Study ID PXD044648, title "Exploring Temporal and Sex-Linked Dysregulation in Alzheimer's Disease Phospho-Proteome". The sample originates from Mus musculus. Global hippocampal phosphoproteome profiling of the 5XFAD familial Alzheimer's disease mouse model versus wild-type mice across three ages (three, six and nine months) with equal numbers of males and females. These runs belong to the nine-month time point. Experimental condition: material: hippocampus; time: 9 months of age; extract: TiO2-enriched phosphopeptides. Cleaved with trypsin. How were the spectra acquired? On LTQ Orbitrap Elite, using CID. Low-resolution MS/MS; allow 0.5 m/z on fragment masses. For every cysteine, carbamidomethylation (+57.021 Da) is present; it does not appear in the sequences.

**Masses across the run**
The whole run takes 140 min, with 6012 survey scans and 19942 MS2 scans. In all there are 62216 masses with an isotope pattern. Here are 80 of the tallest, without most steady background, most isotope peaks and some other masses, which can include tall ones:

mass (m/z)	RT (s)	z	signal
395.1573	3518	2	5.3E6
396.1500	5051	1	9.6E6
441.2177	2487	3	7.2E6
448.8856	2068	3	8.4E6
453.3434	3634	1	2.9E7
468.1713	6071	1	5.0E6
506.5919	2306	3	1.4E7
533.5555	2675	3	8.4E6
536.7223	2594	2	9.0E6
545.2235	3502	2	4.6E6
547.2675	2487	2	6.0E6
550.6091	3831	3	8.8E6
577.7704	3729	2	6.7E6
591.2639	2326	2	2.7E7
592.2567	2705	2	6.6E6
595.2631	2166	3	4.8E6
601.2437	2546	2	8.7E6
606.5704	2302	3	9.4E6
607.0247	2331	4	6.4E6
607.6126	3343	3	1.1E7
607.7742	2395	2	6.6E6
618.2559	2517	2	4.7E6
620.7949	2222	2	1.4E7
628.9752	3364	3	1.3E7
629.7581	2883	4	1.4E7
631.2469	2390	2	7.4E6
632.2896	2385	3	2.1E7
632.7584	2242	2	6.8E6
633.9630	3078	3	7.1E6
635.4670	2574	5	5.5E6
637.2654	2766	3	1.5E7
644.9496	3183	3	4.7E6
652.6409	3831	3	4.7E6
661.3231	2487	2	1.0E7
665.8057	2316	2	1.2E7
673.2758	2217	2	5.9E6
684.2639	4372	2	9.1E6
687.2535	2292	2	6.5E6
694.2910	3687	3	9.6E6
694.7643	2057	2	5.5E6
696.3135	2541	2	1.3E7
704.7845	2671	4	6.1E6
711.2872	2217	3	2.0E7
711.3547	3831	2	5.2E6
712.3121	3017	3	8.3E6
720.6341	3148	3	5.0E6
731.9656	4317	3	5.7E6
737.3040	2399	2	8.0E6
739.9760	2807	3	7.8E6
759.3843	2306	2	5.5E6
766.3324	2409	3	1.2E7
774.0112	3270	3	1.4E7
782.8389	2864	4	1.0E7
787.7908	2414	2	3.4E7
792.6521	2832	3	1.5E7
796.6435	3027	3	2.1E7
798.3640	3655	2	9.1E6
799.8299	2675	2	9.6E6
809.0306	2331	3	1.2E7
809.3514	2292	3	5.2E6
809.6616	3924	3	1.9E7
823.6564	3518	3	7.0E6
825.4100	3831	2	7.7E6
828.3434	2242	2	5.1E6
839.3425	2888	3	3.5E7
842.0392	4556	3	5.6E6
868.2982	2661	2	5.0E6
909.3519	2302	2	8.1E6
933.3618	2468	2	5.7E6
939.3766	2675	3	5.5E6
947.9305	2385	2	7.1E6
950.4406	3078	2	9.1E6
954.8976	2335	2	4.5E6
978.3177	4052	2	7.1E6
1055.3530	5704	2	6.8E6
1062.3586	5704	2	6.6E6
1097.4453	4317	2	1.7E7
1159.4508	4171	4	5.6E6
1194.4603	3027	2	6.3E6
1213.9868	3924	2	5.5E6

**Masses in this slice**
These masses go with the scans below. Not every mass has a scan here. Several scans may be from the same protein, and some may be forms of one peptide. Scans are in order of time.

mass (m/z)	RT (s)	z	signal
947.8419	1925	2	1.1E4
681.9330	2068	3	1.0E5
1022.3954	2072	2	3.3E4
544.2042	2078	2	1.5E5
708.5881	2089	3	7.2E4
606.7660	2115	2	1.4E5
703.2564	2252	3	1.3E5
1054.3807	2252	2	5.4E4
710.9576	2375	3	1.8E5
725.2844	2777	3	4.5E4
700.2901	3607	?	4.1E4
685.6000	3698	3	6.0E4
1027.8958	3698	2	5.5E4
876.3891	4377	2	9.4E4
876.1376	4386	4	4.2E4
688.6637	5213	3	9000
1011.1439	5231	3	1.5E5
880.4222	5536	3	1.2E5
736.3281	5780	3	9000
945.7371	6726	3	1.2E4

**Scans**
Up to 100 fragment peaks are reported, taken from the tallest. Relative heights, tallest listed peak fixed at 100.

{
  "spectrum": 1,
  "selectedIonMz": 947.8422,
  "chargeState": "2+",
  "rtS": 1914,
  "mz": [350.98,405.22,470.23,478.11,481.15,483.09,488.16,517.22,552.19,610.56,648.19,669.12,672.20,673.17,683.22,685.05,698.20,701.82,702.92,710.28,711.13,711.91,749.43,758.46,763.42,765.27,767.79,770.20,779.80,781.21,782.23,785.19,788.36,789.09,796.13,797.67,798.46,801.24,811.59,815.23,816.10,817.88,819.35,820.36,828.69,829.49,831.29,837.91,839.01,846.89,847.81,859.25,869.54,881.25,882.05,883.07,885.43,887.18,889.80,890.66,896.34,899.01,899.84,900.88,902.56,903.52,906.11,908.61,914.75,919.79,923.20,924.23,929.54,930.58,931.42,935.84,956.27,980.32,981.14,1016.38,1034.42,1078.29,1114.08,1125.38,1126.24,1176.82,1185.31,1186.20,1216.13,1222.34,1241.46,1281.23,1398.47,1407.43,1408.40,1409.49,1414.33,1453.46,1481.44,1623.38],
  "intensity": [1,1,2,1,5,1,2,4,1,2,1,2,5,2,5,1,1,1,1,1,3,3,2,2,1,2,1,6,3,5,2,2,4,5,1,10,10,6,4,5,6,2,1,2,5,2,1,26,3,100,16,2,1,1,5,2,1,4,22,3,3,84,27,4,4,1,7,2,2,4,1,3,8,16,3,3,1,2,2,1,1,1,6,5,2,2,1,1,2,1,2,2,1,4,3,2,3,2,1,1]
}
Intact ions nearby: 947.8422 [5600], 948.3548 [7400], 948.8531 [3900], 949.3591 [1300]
Rank 1: RDTDS[Phospho]DTQDANDSSCK, very likely
Marked peaks: {"470.23": "b4-H2O", "481.15": "y4", "672.20": "b6-H3PO4", "673.17": "b6-H3PO4 isotope", "770.20": "b6", "781.21": "y7", "782.23": "y7 isotope", "896.34": "y8", "899.01": "precursor-H3PO4++", "1016.38": "b9-H3PO4", "1125.38": "y10", "1126.24": "y10 isotope", "1407.43": "y12", "1408.40": "y12 isotope", "1414.33": "b12"}

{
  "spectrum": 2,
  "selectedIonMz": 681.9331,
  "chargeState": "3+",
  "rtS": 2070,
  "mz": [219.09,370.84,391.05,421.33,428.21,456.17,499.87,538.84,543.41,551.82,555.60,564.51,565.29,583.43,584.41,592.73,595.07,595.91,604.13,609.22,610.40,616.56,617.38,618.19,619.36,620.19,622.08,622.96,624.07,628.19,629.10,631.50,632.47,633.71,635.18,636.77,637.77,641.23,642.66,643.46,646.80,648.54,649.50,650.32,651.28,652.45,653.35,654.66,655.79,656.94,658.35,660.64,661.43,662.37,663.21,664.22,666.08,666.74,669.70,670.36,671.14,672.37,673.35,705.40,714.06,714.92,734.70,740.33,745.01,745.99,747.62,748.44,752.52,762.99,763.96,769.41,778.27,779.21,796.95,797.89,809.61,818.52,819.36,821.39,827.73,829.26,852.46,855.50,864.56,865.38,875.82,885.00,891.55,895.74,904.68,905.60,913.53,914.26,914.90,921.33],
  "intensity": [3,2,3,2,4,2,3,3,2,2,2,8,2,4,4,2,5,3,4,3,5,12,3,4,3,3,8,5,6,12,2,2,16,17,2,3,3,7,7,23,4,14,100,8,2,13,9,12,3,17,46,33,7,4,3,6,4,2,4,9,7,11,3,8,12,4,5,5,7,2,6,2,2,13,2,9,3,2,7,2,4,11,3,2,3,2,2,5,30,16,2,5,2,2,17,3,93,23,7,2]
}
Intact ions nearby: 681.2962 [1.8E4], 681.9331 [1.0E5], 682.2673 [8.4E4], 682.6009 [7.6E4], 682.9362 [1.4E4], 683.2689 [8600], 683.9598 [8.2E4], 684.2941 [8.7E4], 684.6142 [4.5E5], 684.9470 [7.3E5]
Rank 1: AM[Oxidation]GDEDS[Phospho]DESGGGSPKPSPK, likely; alternatively AM[Oxidation]GDEDSDES[Phospho]GGGSPKPSPK, long shot
Too few site-determining ions to place the modification firmly.
Marked peaks (best match): {"219.09": "b2", "391.05": "b4", "428.21": "y4", "564.51": "y12++", "622.08": "y13++", "635.18": "b6", "649.50": "precursor-H3PO4+++", "658.35": "y19+++", "705.40": "y14++", "714.06": "y15-H3PO4++", "740.33": "y7", "762.99": "y15++", "818.52": "y16-H2O++", "864.56": "y18-H3PO4++", "913.53": "y18++"}

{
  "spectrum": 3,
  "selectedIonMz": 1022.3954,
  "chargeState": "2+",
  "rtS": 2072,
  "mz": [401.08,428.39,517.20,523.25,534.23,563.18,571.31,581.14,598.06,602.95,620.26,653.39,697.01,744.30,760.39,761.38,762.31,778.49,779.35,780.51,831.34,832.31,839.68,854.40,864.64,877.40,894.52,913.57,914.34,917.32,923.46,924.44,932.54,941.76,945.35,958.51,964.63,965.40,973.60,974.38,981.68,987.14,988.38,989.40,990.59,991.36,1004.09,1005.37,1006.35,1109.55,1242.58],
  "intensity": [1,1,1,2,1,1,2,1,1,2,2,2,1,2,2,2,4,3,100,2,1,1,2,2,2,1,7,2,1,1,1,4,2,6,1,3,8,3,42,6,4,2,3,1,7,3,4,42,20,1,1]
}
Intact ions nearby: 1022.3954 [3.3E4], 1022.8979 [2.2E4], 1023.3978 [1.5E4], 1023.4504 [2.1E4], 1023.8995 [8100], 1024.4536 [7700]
Rank 1: AM[Oxidation]GDEDSDESGGGS[Phospho]PKPSPK, toss-up; alternatively AM[Oxidation]GDEDS[Phospho]DESGGGSPKPSPK, long shot
Too few site-determining ions to place the modification firmly.
Marked peaks (best match): {"778.49": "y16-H3PO4++", "779.35": "y8-H3PO4", "780.51": "y8-H3PO4 isotope", "913.57": "y18++", "973.60": "precursor-H3PO4++", "987.14": "y19++", "1109.55": "y12-H3PO4"}

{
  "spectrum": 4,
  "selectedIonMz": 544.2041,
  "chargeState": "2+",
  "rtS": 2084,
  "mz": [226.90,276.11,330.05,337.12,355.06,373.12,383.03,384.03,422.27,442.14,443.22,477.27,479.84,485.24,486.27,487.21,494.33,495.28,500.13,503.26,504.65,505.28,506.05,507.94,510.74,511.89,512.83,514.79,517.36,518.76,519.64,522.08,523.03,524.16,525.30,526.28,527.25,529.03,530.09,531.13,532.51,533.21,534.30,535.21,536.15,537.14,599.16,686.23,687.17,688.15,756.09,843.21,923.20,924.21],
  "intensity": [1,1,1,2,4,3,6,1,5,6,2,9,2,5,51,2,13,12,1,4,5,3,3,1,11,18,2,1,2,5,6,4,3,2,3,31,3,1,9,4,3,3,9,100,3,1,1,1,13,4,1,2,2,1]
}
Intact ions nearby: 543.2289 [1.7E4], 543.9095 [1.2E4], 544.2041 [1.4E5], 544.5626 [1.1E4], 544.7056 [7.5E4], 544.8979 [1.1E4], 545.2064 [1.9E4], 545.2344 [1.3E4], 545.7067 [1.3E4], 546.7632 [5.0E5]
Rank 1: EDGVM[Oxidation]S[Phospho]PEK, near certain
Marked peaks: {"383.03": "b4-H2O", "384.03": "b4-H2O isotope", "442.14": "y4-H3PO4", "443.22": "y4-H3PO4 isotope", "522.08": "y4-H2O", "530.09": "b5-H2O", "531.13": "b5-H2O isotope", "535.21": "precursor-H2O++", "687.17": "y5"}

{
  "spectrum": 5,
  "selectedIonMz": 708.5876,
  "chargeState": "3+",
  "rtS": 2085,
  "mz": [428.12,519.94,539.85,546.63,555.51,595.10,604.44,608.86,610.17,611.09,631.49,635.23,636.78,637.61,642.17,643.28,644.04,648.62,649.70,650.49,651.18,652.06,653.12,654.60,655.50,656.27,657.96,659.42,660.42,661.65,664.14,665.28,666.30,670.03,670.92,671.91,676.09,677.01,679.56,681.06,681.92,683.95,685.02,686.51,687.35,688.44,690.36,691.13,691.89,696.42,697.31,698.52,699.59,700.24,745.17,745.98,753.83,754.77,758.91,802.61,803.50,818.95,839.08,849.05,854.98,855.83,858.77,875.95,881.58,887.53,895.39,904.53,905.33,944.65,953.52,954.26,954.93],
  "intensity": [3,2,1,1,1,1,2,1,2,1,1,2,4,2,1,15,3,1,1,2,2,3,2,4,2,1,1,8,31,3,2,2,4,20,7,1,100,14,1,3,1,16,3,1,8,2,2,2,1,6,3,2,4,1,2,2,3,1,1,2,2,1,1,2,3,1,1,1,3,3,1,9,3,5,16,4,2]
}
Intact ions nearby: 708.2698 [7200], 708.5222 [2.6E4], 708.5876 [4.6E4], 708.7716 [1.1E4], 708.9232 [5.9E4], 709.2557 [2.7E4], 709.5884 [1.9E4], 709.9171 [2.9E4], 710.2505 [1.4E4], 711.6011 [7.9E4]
Rank 1: AM[Oxidation]GDEDS[Phospho]DESGGGS[Phospho]PKPSPK, toss-up; alternatively AM[Oxidation]GDEDSDES[Phospho]GGGS[Phospho]PKPSPK, long shot; alternatively AM[Oxidation]GDEDS[Phospho]DES[Phospho]GGGSPKPSPK, long shot
Too few site-determining ions to place the modification firmly.
Marked peaks (best match): {"428.12": "y4", "635.23": "b6", "676.09": "precursor-H3PO4+++", "687.35": "b14-H3PO4++", "696.42": "y14-H3PO4++", "753.83": "y15-H3PO4++", "904.53": "y18-H3PO4++", "953.52": "y18++"}

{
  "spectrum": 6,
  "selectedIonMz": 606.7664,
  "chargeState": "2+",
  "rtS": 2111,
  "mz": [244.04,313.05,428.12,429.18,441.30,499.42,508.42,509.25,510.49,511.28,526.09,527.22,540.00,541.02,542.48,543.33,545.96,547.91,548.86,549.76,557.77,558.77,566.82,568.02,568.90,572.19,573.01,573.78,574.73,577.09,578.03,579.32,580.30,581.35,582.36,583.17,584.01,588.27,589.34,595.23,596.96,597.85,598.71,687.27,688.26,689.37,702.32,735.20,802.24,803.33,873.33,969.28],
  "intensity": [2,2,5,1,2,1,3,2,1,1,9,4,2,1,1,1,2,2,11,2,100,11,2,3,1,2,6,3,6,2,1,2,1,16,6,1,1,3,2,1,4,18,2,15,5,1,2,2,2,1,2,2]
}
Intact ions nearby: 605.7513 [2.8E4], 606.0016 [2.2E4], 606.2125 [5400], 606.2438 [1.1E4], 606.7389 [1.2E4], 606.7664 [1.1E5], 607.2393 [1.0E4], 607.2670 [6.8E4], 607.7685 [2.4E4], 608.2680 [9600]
Rank 1: RSS[Phospho]DPSLNEK, likely; alternatively RS[Phospho]SDPSLNEK, long shot
Too few site-determining ions to place the modification firmly.
Marked peaks (best match): {"428.12": "b4-H3PO4", "429.18": "b4-H3PO4 isotope", "526.09": "b4", "527.22": "b4 isotope", "557.77": "precursor-H3PO4++", "572.19": "y5-H2O", "597.85": "precursor-H2O++", "687.27": "y6", "688.26": "y6 isotope"}

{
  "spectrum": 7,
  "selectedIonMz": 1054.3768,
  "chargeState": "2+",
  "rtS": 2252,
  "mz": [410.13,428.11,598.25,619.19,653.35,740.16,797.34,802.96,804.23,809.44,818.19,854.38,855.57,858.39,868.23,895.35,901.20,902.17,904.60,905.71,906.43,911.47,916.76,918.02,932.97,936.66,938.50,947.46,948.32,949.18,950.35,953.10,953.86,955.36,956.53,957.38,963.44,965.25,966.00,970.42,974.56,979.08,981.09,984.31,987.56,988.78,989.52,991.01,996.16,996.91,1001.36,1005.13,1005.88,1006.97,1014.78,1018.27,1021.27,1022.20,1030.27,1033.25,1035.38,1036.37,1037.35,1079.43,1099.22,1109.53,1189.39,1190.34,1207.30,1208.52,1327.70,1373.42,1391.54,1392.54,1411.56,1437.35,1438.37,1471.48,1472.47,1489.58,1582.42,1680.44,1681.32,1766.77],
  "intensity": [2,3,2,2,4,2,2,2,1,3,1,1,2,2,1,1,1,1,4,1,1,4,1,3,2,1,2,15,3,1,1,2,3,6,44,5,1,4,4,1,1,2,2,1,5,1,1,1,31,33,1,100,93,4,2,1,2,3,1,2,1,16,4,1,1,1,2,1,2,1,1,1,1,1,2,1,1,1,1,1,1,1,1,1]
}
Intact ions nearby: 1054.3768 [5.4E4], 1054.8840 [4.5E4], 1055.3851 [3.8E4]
Rank 1: AMGDEDS[Phospho]DES[Phospho]GGGSPKPSPK, very likely; alternatively AMGDEDS[Phospho]DESGGGS[Phospho]PKPSPK, long shot
Too few site-determining ions to place the modification firmly.
Marked peaks (best match): {"428.11": "y4", "619.19": "b6", "653.35": "y6", "797.34": "y8", "904.60": "y18-H3PO4++", "911.47": "y10", "1005.13": "precursor-H3PO4++", "1099.22": "b10-H3PO4", "1109.53": "y12-H3PO4", "1391.54": "y14-H3PO4", "1392.54": "y14-H3PO4 isotope", "1582.42": "b16-H3PO4"}

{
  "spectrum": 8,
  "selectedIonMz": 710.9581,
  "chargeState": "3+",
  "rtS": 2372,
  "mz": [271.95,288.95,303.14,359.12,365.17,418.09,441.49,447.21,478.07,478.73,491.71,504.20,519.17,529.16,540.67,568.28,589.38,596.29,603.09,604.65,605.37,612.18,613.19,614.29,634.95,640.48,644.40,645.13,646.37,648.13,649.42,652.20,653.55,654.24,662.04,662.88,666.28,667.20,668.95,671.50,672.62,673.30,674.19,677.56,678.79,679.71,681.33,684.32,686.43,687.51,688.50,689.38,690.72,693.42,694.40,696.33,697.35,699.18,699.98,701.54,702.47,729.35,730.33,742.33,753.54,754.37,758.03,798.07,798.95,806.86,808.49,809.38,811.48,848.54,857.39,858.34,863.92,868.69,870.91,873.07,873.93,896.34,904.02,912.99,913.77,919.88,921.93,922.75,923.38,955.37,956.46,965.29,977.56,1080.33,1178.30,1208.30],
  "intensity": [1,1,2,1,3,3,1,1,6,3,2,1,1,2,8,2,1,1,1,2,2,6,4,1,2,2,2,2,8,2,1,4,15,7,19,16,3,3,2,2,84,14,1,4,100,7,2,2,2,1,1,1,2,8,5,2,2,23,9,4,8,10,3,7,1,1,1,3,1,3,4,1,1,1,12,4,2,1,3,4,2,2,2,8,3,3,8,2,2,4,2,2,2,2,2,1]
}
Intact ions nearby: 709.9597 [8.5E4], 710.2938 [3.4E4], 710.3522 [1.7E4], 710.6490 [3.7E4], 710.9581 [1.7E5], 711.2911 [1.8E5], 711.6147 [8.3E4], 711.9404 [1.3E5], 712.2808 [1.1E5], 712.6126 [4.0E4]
Rank 1: CQETESNEEQSIS[Phospho]PEKR, very likely; alternatively CQETESNEEQS[Phospho]ISPEKR, long shot
Too few site-determining ions to place the modification firmly.
Marked peaks (best match): {"303.14": "y2", "418.09": "b3", "529.16": "y4", "662.04": "b11++", "678.79": "precursor-H3PO4+++", "693.42": "y12-H3PO4++", "696.33": "y5", "699.18": "y11++", "742.33": "y12++", "806.86": "y13++", "808.49": "y14-H3PO4++", "857.39": "y14++", "873.07": "y15-H3PO4++", "912.99": "y15-H2O++", "921.93": "y15++"}

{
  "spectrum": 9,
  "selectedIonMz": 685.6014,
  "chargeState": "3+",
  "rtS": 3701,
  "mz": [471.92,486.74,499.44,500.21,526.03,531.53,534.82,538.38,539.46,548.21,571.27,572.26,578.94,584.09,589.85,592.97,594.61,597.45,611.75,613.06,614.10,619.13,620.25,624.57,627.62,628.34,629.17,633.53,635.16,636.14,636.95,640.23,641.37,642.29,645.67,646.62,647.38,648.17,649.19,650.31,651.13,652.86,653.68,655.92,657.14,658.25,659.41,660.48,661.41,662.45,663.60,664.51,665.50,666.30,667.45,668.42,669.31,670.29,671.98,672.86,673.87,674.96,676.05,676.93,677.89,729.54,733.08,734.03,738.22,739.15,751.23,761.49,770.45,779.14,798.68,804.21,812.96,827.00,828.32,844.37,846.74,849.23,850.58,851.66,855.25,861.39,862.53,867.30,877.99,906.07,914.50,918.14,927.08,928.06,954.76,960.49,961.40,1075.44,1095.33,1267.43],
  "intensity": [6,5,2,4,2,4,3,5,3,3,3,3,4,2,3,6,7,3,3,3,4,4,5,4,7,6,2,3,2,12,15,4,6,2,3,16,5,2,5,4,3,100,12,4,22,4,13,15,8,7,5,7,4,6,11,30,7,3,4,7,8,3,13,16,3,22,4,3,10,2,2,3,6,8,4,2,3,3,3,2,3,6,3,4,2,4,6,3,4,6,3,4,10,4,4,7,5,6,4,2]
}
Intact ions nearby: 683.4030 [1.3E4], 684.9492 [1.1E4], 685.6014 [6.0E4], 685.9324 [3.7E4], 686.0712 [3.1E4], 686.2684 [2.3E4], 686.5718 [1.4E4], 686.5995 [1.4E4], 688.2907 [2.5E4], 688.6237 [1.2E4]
Rank 1: LPMGSQCSVDLES[Phospho]AS[Phospho]GEK, near certain
Marked peaks: {"500.21": "y4", "571.27": "y5", "640.23": "y6-H3PO4", "652.86": "precursor-H3PO4+++", "659.41": "b12++", "729.54": "b14-H3PO4++", "738.22": "y6", "739.15": "y6 isotope", "861.39": "b8", "867.30": "y7", "960.49": "b9", "961.40": "b9 isotope", "1075.44": "b10", "1095.33": "y9"}

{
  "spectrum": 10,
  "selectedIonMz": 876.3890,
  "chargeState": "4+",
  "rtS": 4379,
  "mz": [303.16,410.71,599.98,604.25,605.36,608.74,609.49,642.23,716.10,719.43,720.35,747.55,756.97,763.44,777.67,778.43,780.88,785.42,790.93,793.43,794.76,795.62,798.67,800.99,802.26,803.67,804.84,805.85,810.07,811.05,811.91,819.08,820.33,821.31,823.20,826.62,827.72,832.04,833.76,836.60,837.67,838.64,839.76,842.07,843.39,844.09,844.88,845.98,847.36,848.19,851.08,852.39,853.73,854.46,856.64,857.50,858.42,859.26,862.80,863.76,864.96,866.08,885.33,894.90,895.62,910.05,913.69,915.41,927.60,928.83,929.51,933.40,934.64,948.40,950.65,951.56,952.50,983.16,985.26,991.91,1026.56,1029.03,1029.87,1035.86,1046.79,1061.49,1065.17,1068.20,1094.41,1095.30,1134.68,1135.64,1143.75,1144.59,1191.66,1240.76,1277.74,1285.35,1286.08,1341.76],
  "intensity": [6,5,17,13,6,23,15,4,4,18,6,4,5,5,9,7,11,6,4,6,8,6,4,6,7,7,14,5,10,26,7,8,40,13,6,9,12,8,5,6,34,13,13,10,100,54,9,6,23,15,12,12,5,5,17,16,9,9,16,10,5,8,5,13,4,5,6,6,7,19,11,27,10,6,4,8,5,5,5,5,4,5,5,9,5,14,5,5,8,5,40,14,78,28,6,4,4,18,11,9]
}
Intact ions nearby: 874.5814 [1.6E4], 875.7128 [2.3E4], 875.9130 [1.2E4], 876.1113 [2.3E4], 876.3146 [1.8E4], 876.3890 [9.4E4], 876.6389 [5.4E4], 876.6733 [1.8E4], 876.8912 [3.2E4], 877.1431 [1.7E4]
Rank 1: GKETPEPLVEEGPQS[Phospho]PEGESQPWLTDDADQR picked at isotope +1, very likely; alternatively GKETPEPLVEEGPQSPEGES[Phospho]QPWLTDDADQR picked at isotope +1, long shot
Too few site-determining ions to place the modification firmly.
Marked peaks (best match): {"303.16": "y2", "604.25": "y5", "608.74": "y10++", "642.23": "b6", "719.43": "y6", "720.35": "y6 isotope", "780.88": "b15-H3PO4++ or y13++", "820.33": "y7", "821.31": "y7 isotope", "852.39": "b8", "915.41": "y8-H2O", "933.40": "y8", "951.56": "b9", "952.50": "b9 isotope", "1035.86": "b19++", "1094.41": "b21-H3PO4++", "1134.68": "b21-H2O++", "1143.75": "b21++", "1285.35": "b23++", "1341.76": "b24++"}

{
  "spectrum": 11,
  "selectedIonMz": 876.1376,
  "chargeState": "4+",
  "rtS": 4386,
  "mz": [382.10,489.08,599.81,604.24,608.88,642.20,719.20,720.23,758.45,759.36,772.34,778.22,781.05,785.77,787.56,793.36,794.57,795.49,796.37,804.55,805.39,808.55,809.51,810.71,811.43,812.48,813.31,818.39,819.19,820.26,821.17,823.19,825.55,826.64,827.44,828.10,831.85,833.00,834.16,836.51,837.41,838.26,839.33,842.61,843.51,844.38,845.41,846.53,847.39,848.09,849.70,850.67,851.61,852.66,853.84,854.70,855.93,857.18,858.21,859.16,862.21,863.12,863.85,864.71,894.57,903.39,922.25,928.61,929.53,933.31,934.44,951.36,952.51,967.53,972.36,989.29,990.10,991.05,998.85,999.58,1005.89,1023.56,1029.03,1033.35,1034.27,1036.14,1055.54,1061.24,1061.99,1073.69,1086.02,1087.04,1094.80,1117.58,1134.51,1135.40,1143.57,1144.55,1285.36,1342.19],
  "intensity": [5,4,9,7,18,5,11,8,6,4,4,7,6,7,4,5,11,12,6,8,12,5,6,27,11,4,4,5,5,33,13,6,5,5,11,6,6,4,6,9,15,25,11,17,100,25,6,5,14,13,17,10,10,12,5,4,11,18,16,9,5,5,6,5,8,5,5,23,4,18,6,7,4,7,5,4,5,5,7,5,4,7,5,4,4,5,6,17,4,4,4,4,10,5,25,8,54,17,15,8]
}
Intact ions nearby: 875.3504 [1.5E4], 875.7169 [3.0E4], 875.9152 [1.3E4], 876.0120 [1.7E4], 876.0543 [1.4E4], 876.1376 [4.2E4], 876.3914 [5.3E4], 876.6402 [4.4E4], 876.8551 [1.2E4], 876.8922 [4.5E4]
Rank 1: GKETPEPLVEEGPQS[Phospho]PEGESQPWLTDDADQR, likely; alternatively GKETPEPLVEEGPQSPEGES[Phospho]QPWLTDDADQR, long shot
Too few site-determining ions to place the modification firmly.
Marked peaks (best match): {"489.08": "y4", "604.24": "y5", "608.88": "y10++", "642.20": "b6", "719.20": "y6", "820.26": "y7", "821.17": "y7 isotope", "933.31": "y8", "951.36": "b9", "952.51": "b9 isotope", "1005.89": "y17++", "1094.80": "b21-H3PO4++", "1134.51": "b21-H2O++", "1143.57": "b21++", "1285.36": "b23++"}

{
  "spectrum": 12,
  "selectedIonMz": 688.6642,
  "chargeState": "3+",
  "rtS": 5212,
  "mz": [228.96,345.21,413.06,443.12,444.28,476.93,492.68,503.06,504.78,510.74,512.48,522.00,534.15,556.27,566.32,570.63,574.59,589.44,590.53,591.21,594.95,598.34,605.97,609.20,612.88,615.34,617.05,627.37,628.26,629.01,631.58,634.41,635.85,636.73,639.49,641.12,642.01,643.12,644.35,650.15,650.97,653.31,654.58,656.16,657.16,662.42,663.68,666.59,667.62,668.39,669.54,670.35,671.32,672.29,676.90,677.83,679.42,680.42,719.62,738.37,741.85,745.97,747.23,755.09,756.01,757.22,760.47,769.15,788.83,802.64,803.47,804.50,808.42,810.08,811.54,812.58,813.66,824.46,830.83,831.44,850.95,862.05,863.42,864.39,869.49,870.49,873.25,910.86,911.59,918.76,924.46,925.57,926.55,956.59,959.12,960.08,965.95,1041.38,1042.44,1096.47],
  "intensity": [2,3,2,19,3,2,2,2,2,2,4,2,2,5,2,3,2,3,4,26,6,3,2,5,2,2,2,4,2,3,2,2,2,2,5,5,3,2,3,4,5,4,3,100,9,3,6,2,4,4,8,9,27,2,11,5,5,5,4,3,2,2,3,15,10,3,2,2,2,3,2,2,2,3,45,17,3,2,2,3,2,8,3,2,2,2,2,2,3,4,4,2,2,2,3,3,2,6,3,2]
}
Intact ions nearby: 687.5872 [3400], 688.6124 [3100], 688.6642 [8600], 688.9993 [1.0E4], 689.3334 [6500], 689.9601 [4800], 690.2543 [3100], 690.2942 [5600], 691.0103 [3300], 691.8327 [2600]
Rank 1: VELPLEDQVGDLEALS[Phospho]EK, near certain
Marked peaks: {"345.21": "y3-H3PO4", "443.12": "y3", "444.28": "y3 isotope", "556.27": "y4", "627.37": "y5", "628.26": "y5 isotope", "656.16": "precursor-H3PO4+++", "755.09": "b14++", "811.54": "b15++", "924.46": "b8", "925.57": "b8 isotope", "1041.38": "y9"}

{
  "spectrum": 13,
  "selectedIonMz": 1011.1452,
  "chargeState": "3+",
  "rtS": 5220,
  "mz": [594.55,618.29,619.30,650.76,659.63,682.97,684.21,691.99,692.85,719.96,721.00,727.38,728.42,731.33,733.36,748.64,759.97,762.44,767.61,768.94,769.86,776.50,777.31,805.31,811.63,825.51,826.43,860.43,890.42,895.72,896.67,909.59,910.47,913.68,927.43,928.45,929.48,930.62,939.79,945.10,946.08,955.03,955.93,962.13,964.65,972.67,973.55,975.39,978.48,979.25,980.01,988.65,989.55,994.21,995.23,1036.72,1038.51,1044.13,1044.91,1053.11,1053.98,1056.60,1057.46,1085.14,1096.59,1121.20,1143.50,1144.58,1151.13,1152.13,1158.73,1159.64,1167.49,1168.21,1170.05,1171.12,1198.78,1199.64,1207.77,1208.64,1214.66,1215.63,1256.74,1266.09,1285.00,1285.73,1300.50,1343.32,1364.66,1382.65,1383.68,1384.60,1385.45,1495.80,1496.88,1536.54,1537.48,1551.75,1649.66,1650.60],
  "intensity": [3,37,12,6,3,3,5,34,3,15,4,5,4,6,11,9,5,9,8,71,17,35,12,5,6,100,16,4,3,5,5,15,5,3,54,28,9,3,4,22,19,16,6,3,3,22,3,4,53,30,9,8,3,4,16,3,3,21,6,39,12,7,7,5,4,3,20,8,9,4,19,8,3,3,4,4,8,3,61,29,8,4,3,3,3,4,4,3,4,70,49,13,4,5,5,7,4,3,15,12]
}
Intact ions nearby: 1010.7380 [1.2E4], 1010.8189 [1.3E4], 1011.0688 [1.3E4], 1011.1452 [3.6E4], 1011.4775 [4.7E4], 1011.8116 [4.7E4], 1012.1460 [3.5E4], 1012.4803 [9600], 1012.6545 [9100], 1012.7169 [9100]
Rank 1: RRGS[Phospho]GS[Phospho]VDETLFALPAASEPVIPSSAEK, toss-up; alternatively RRGS[Phospho]GSVDET[Phospho]LFALPAASEPVIPSSAEK, long shot; alternatively RRGSGS[Phospho]VDET[Phospho]LFALPAASEPVIPSSAEK, long shot
Too few site-determining ions to place the modification firmly.
Marked peaks (best match): {"618.29": "y6", "619.30": "y6 isotope", "684.21": "b12-H3PO4++", "691.99": "y14++", "719.96": "b13-H3PO4++", "731.33": "y7", "733.36": "b12++", "748.64": "y15++", "768.94": "b13++", "776.50": "b14-H3PO4++", "825.51": "b14++", "909.59": "b16++", "927.43": "y9", "928.45": "y9 isotope", "945.10": "b17++", "964.65": "y19++", "975.39": "b8", "978.48": "precursor-H3PO4+++", "988.65": "b18++", "1038.51": "y10-H2O", "1044.13": "b19-H2O++", "1053.11": "b19++", "1056.60": "y10", "1143.50": "y11", "1144.58": "y11 isotope", "1151.13": "b21++", "1158.73": "b22-H3PO4++", "1207.77": "b22++", "1214.66": "y12", "1215.63": "y12 isotope", "1285.73": "y13", "1300.50": "b11-H2O", "1382.65": "y14", "1383.68": "y14 isotope", "1495.80": "y15", "1496.88": "y15 isotope", "1536.54": "b13", "1537.48": "b13 isotope", "1551.75": "b14-H3PO4", "1649.66": "b14", "1650.60": "b14 isotope"}

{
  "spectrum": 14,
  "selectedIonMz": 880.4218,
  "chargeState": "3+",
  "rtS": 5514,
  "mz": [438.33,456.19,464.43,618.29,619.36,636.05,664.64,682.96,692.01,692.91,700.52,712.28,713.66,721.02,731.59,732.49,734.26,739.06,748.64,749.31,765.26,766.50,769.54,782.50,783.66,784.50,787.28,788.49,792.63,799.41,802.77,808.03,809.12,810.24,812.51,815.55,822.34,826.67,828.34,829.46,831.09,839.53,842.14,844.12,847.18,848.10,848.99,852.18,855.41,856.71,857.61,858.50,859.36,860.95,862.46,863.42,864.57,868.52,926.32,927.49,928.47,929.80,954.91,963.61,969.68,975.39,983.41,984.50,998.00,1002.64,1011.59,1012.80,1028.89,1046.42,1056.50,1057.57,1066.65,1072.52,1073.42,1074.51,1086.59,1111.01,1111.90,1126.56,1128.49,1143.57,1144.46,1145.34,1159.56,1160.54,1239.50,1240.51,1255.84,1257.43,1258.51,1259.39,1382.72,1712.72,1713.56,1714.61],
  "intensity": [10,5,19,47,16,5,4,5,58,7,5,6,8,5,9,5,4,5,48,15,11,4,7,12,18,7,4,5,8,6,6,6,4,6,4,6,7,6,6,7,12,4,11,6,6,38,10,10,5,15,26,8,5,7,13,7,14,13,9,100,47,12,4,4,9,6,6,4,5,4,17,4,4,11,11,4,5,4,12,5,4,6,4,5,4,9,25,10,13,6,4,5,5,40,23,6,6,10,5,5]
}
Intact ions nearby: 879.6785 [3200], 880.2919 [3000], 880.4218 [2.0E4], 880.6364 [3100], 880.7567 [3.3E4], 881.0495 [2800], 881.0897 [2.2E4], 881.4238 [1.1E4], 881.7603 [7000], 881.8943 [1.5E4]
Rank 1: GSGS[Phospho]VDETLFALPAASEPVIPSSAEK, toss-up; alternatively GS[Phospho]GSVDETLFALPAASEPVIPSSAEK, toss-up
Too few site-determining ions to place the modification firmly.
Marked peaks (best match): {"464.43": "y9++", "618.29": "y6", "619.36": "y6 isotope", "692.01": "y14++", "712.28": "b7", "713.66": "b14++", "749.31": "b15++", "808.03": "b17-H3PO4++", "812.51": "y8-H2O", "828.34": "b9-H3PO4", "848.10": "precursor-H3PO4+++", "856.71": "b17++ or b18-H3PO4++", "857.61": "y17++", "926.32": "b9", "927.49": "y9", "928.47": "y9 isotope", "954.91": "b19++", "975.39": "b10-H3PO4", "1011.59": "b20++", "1046.42": "b11-H3PO4", "1056.50": "y10", "1057.57": "y10 isotope", "1073.42": "b10", "1074.51": "b10 isotope", "1086.59": "y21++", "1143.57": "y11", "1144.46": "b11", "1145.34": "b11 isotope", "1159.56": "b12-H3PO4", "1160.54": "b12-H3PO4 isotope", "1257.43": "b12", "1258.51": "b12 isotope", "1382.72": "y14", "1712.72": "b17", "1713.56": "b17 isotope"}

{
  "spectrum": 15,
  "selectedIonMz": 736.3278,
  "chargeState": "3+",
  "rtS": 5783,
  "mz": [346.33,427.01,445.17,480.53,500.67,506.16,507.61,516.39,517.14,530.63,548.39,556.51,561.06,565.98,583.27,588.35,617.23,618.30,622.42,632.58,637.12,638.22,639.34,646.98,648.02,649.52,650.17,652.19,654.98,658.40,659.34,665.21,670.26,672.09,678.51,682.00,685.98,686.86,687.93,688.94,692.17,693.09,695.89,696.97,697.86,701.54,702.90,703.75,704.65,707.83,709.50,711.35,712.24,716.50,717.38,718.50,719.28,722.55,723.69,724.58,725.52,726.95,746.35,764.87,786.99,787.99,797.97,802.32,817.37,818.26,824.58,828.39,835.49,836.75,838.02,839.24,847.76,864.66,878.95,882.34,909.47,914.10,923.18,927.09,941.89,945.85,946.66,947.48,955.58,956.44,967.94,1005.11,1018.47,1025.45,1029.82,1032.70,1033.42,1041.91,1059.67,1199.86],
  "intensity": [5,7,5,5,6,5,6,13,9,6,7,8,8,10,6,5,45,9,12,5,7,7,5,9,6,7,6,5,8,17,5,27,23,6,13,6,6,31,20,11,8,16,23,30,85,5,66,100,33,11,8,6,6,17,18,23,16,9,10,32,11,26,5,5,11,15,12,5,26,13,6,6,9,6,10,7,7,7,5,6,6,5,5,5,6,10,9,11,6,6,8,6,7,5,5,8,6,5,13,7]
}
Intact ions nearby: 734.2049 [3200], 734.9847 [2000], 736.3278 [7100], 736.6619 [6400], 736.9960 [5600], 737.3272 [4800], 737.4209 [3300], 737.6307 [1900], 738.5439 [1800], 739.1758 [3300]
Rank 1: no peptide assigned

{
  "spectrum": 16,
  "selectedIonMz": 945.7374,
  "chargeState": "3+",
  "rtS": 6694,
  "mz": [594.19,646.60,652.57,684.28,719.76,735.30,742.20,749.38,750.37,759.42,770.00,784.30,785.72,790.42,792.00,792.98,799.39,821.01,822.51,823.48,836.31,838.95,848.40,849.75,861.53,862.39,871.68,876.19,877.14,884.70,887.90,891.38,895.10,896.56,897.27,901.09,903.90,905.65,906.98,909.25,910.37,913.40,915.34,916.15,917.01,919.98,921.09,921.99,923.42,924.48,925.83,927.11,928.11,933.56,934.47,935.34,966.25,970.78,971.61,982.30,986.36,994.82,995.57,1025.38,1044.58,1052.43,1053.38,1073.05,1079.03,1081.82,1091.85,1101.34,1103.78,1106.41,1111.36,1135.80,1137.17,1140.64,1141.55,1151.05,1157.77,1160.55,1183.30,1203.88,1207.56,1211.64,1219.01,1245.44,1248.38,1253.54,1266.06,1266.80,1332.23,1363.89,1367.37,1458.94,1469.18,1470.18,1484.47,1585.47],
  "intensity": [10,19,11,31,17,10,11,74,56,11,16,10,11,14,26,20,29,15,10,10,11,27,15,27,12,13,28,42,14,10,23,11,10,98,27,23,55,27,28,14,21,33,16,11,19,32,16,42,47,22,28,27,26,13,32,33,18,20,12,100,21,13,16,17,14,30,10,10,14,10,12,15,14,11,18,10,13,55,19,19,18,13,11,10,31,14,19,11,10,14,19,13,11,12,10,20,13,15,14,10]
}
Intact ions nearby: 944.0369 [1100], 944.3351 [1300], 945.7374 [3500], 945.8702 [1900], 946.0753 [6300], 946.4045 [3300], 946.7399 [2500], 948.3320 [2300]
Rank 1: ESETFS[Phospho]DSS[Phospho]PIEIIDEFPTFVSAK, toss-up; alternatively ESETFSDS[Phospho]S[Phospho]PIEIIDEFPTFVSAK, long shot; alternatively ES[Phospho]ETFSDSS[Phospho]PIEIIDEFPTFVSAK, long shot; alternatively ESET[Phospho]FSDSS[Phospho]PIEIIDEFPTFVSAK, long shot
Too few site-determining ions to place the modification firmly.
Marked peaks (best match): {"594.19": "b5", "652.57": "y6", "684.28": "y12++", "735.30": "b12++", "749.38": "y7", "792.00": "b13++", "799.39": "b14-H3PO4++", "876.19": "b7", "877.14": "b7 isotope", "896.56": "y8", "913.40": "precursor-H3PO4+++", "1025.38": "y9", "1140.64": "y10", "1141.55": "y10 isotope", "1207.56": "b20-H2O++", "1253.54": "y11", "1266.06": "b21++"}

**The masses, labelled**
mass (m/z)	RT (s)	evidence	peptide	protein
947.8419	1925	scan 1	RDTDS[Phospho]DTQDANDSSCK	Dlgap4
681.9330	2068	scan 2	AM[Oxidation]GDEDS[Phospho]DESGGGSPKPSPK (site uncertain)	Dlgap4
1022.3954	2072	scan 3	AM[Oxidation]GDEDSDESGGGS[Phospho]PKPSPK (uncertain)	Dlgap4, if the peptide is right
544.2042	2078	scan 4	EDGVM[Oxidation]S[Phospho]PEK	Rtn4
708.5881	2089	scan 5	AM[Oxidation]GDEDS[Phospho]DESGGGS[Phospho]PKPSPK (site uncertain)	Dlgap4
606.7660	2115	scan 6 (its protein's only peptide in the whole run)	RSS[Phospho]DPSLNEK (site uncertain)	Mtmr3 (rests on one peptide)
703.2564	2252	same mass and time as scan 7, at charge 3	AMGDEDS[Phospho]DES[Phospho]GGGSPKPSPK (site uncertain)	Dlgap4
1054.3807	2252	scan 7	AMGDEDS[Phospho]DES[Phospho]GGGSPKPSPK (site uncertain)	Dlgap4
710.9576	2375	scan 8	CQETESNEEQSIS[Phospho]PEKR (site uncertain)	Akap12
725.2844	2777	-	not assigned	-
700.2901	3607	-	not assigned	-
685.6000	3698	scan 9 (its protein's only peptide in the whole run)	LPMGSQCSVDLES[Phospho]AS[Phospho]GEK	Tnc (rests on one peptide)
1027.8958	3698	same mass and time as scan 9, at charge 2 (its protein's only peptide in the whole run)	LPMGSQCSVDLES[Phospho]AS[Phospho]GEK	Tnc (rests on one peptide)
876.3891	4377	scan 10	GKETPEPLVEEGPQS[Phospho]PEGESQPWLTDDADQR picked at isotope +1 (site uncertain)	Cracd
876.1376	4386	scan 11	GKETPEPLVEEGPQS[Phospho]PEGESQPWLTDDADQR (site uncertain)	Cracd
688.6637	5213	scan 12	VELPLEDQVGDLEALS[Phospho]EK	Akap12
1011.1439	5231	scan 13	RRGS[Phospho]GS[Phospho]VDETLFALPAASEPVIPSSAEK (site uncertain)	Rtn4
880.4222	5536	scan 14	GSGS[Phospho]VDETLFALPAASEPVIPSSAEK (site uncertain)	Rtn4
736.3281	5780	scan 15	not assigned	-
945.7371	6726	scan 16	ESETFS[Phospho]DSS[Phospho]PIEIIDEFPTFVSAK (only a guess)	Rtn4, if the peptide is right

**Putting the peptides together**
- Scans 1, 2, 5 and 7: 2 peptides of Disks large-associated protein 4 (Dlgap4, B1AZP2). These scans cover residues 371-390 and 712-727 of its 992 residues. Scan 3 may belong here too.
- Scans 4, 13 and 14: 3 peptides of Reticulon-4 (Rtn4, Q99P72). These scans cover residues 162-189 and 339-347 of its 1162 residues. Scan 16 may belong here too.
- Scans 8 and 12: 2 peptides of A-kinase anchor protein 12 (Akap12, Q9WTQ5). These scans cover residues 356-373 and 1280-1296 of its 1684 residues.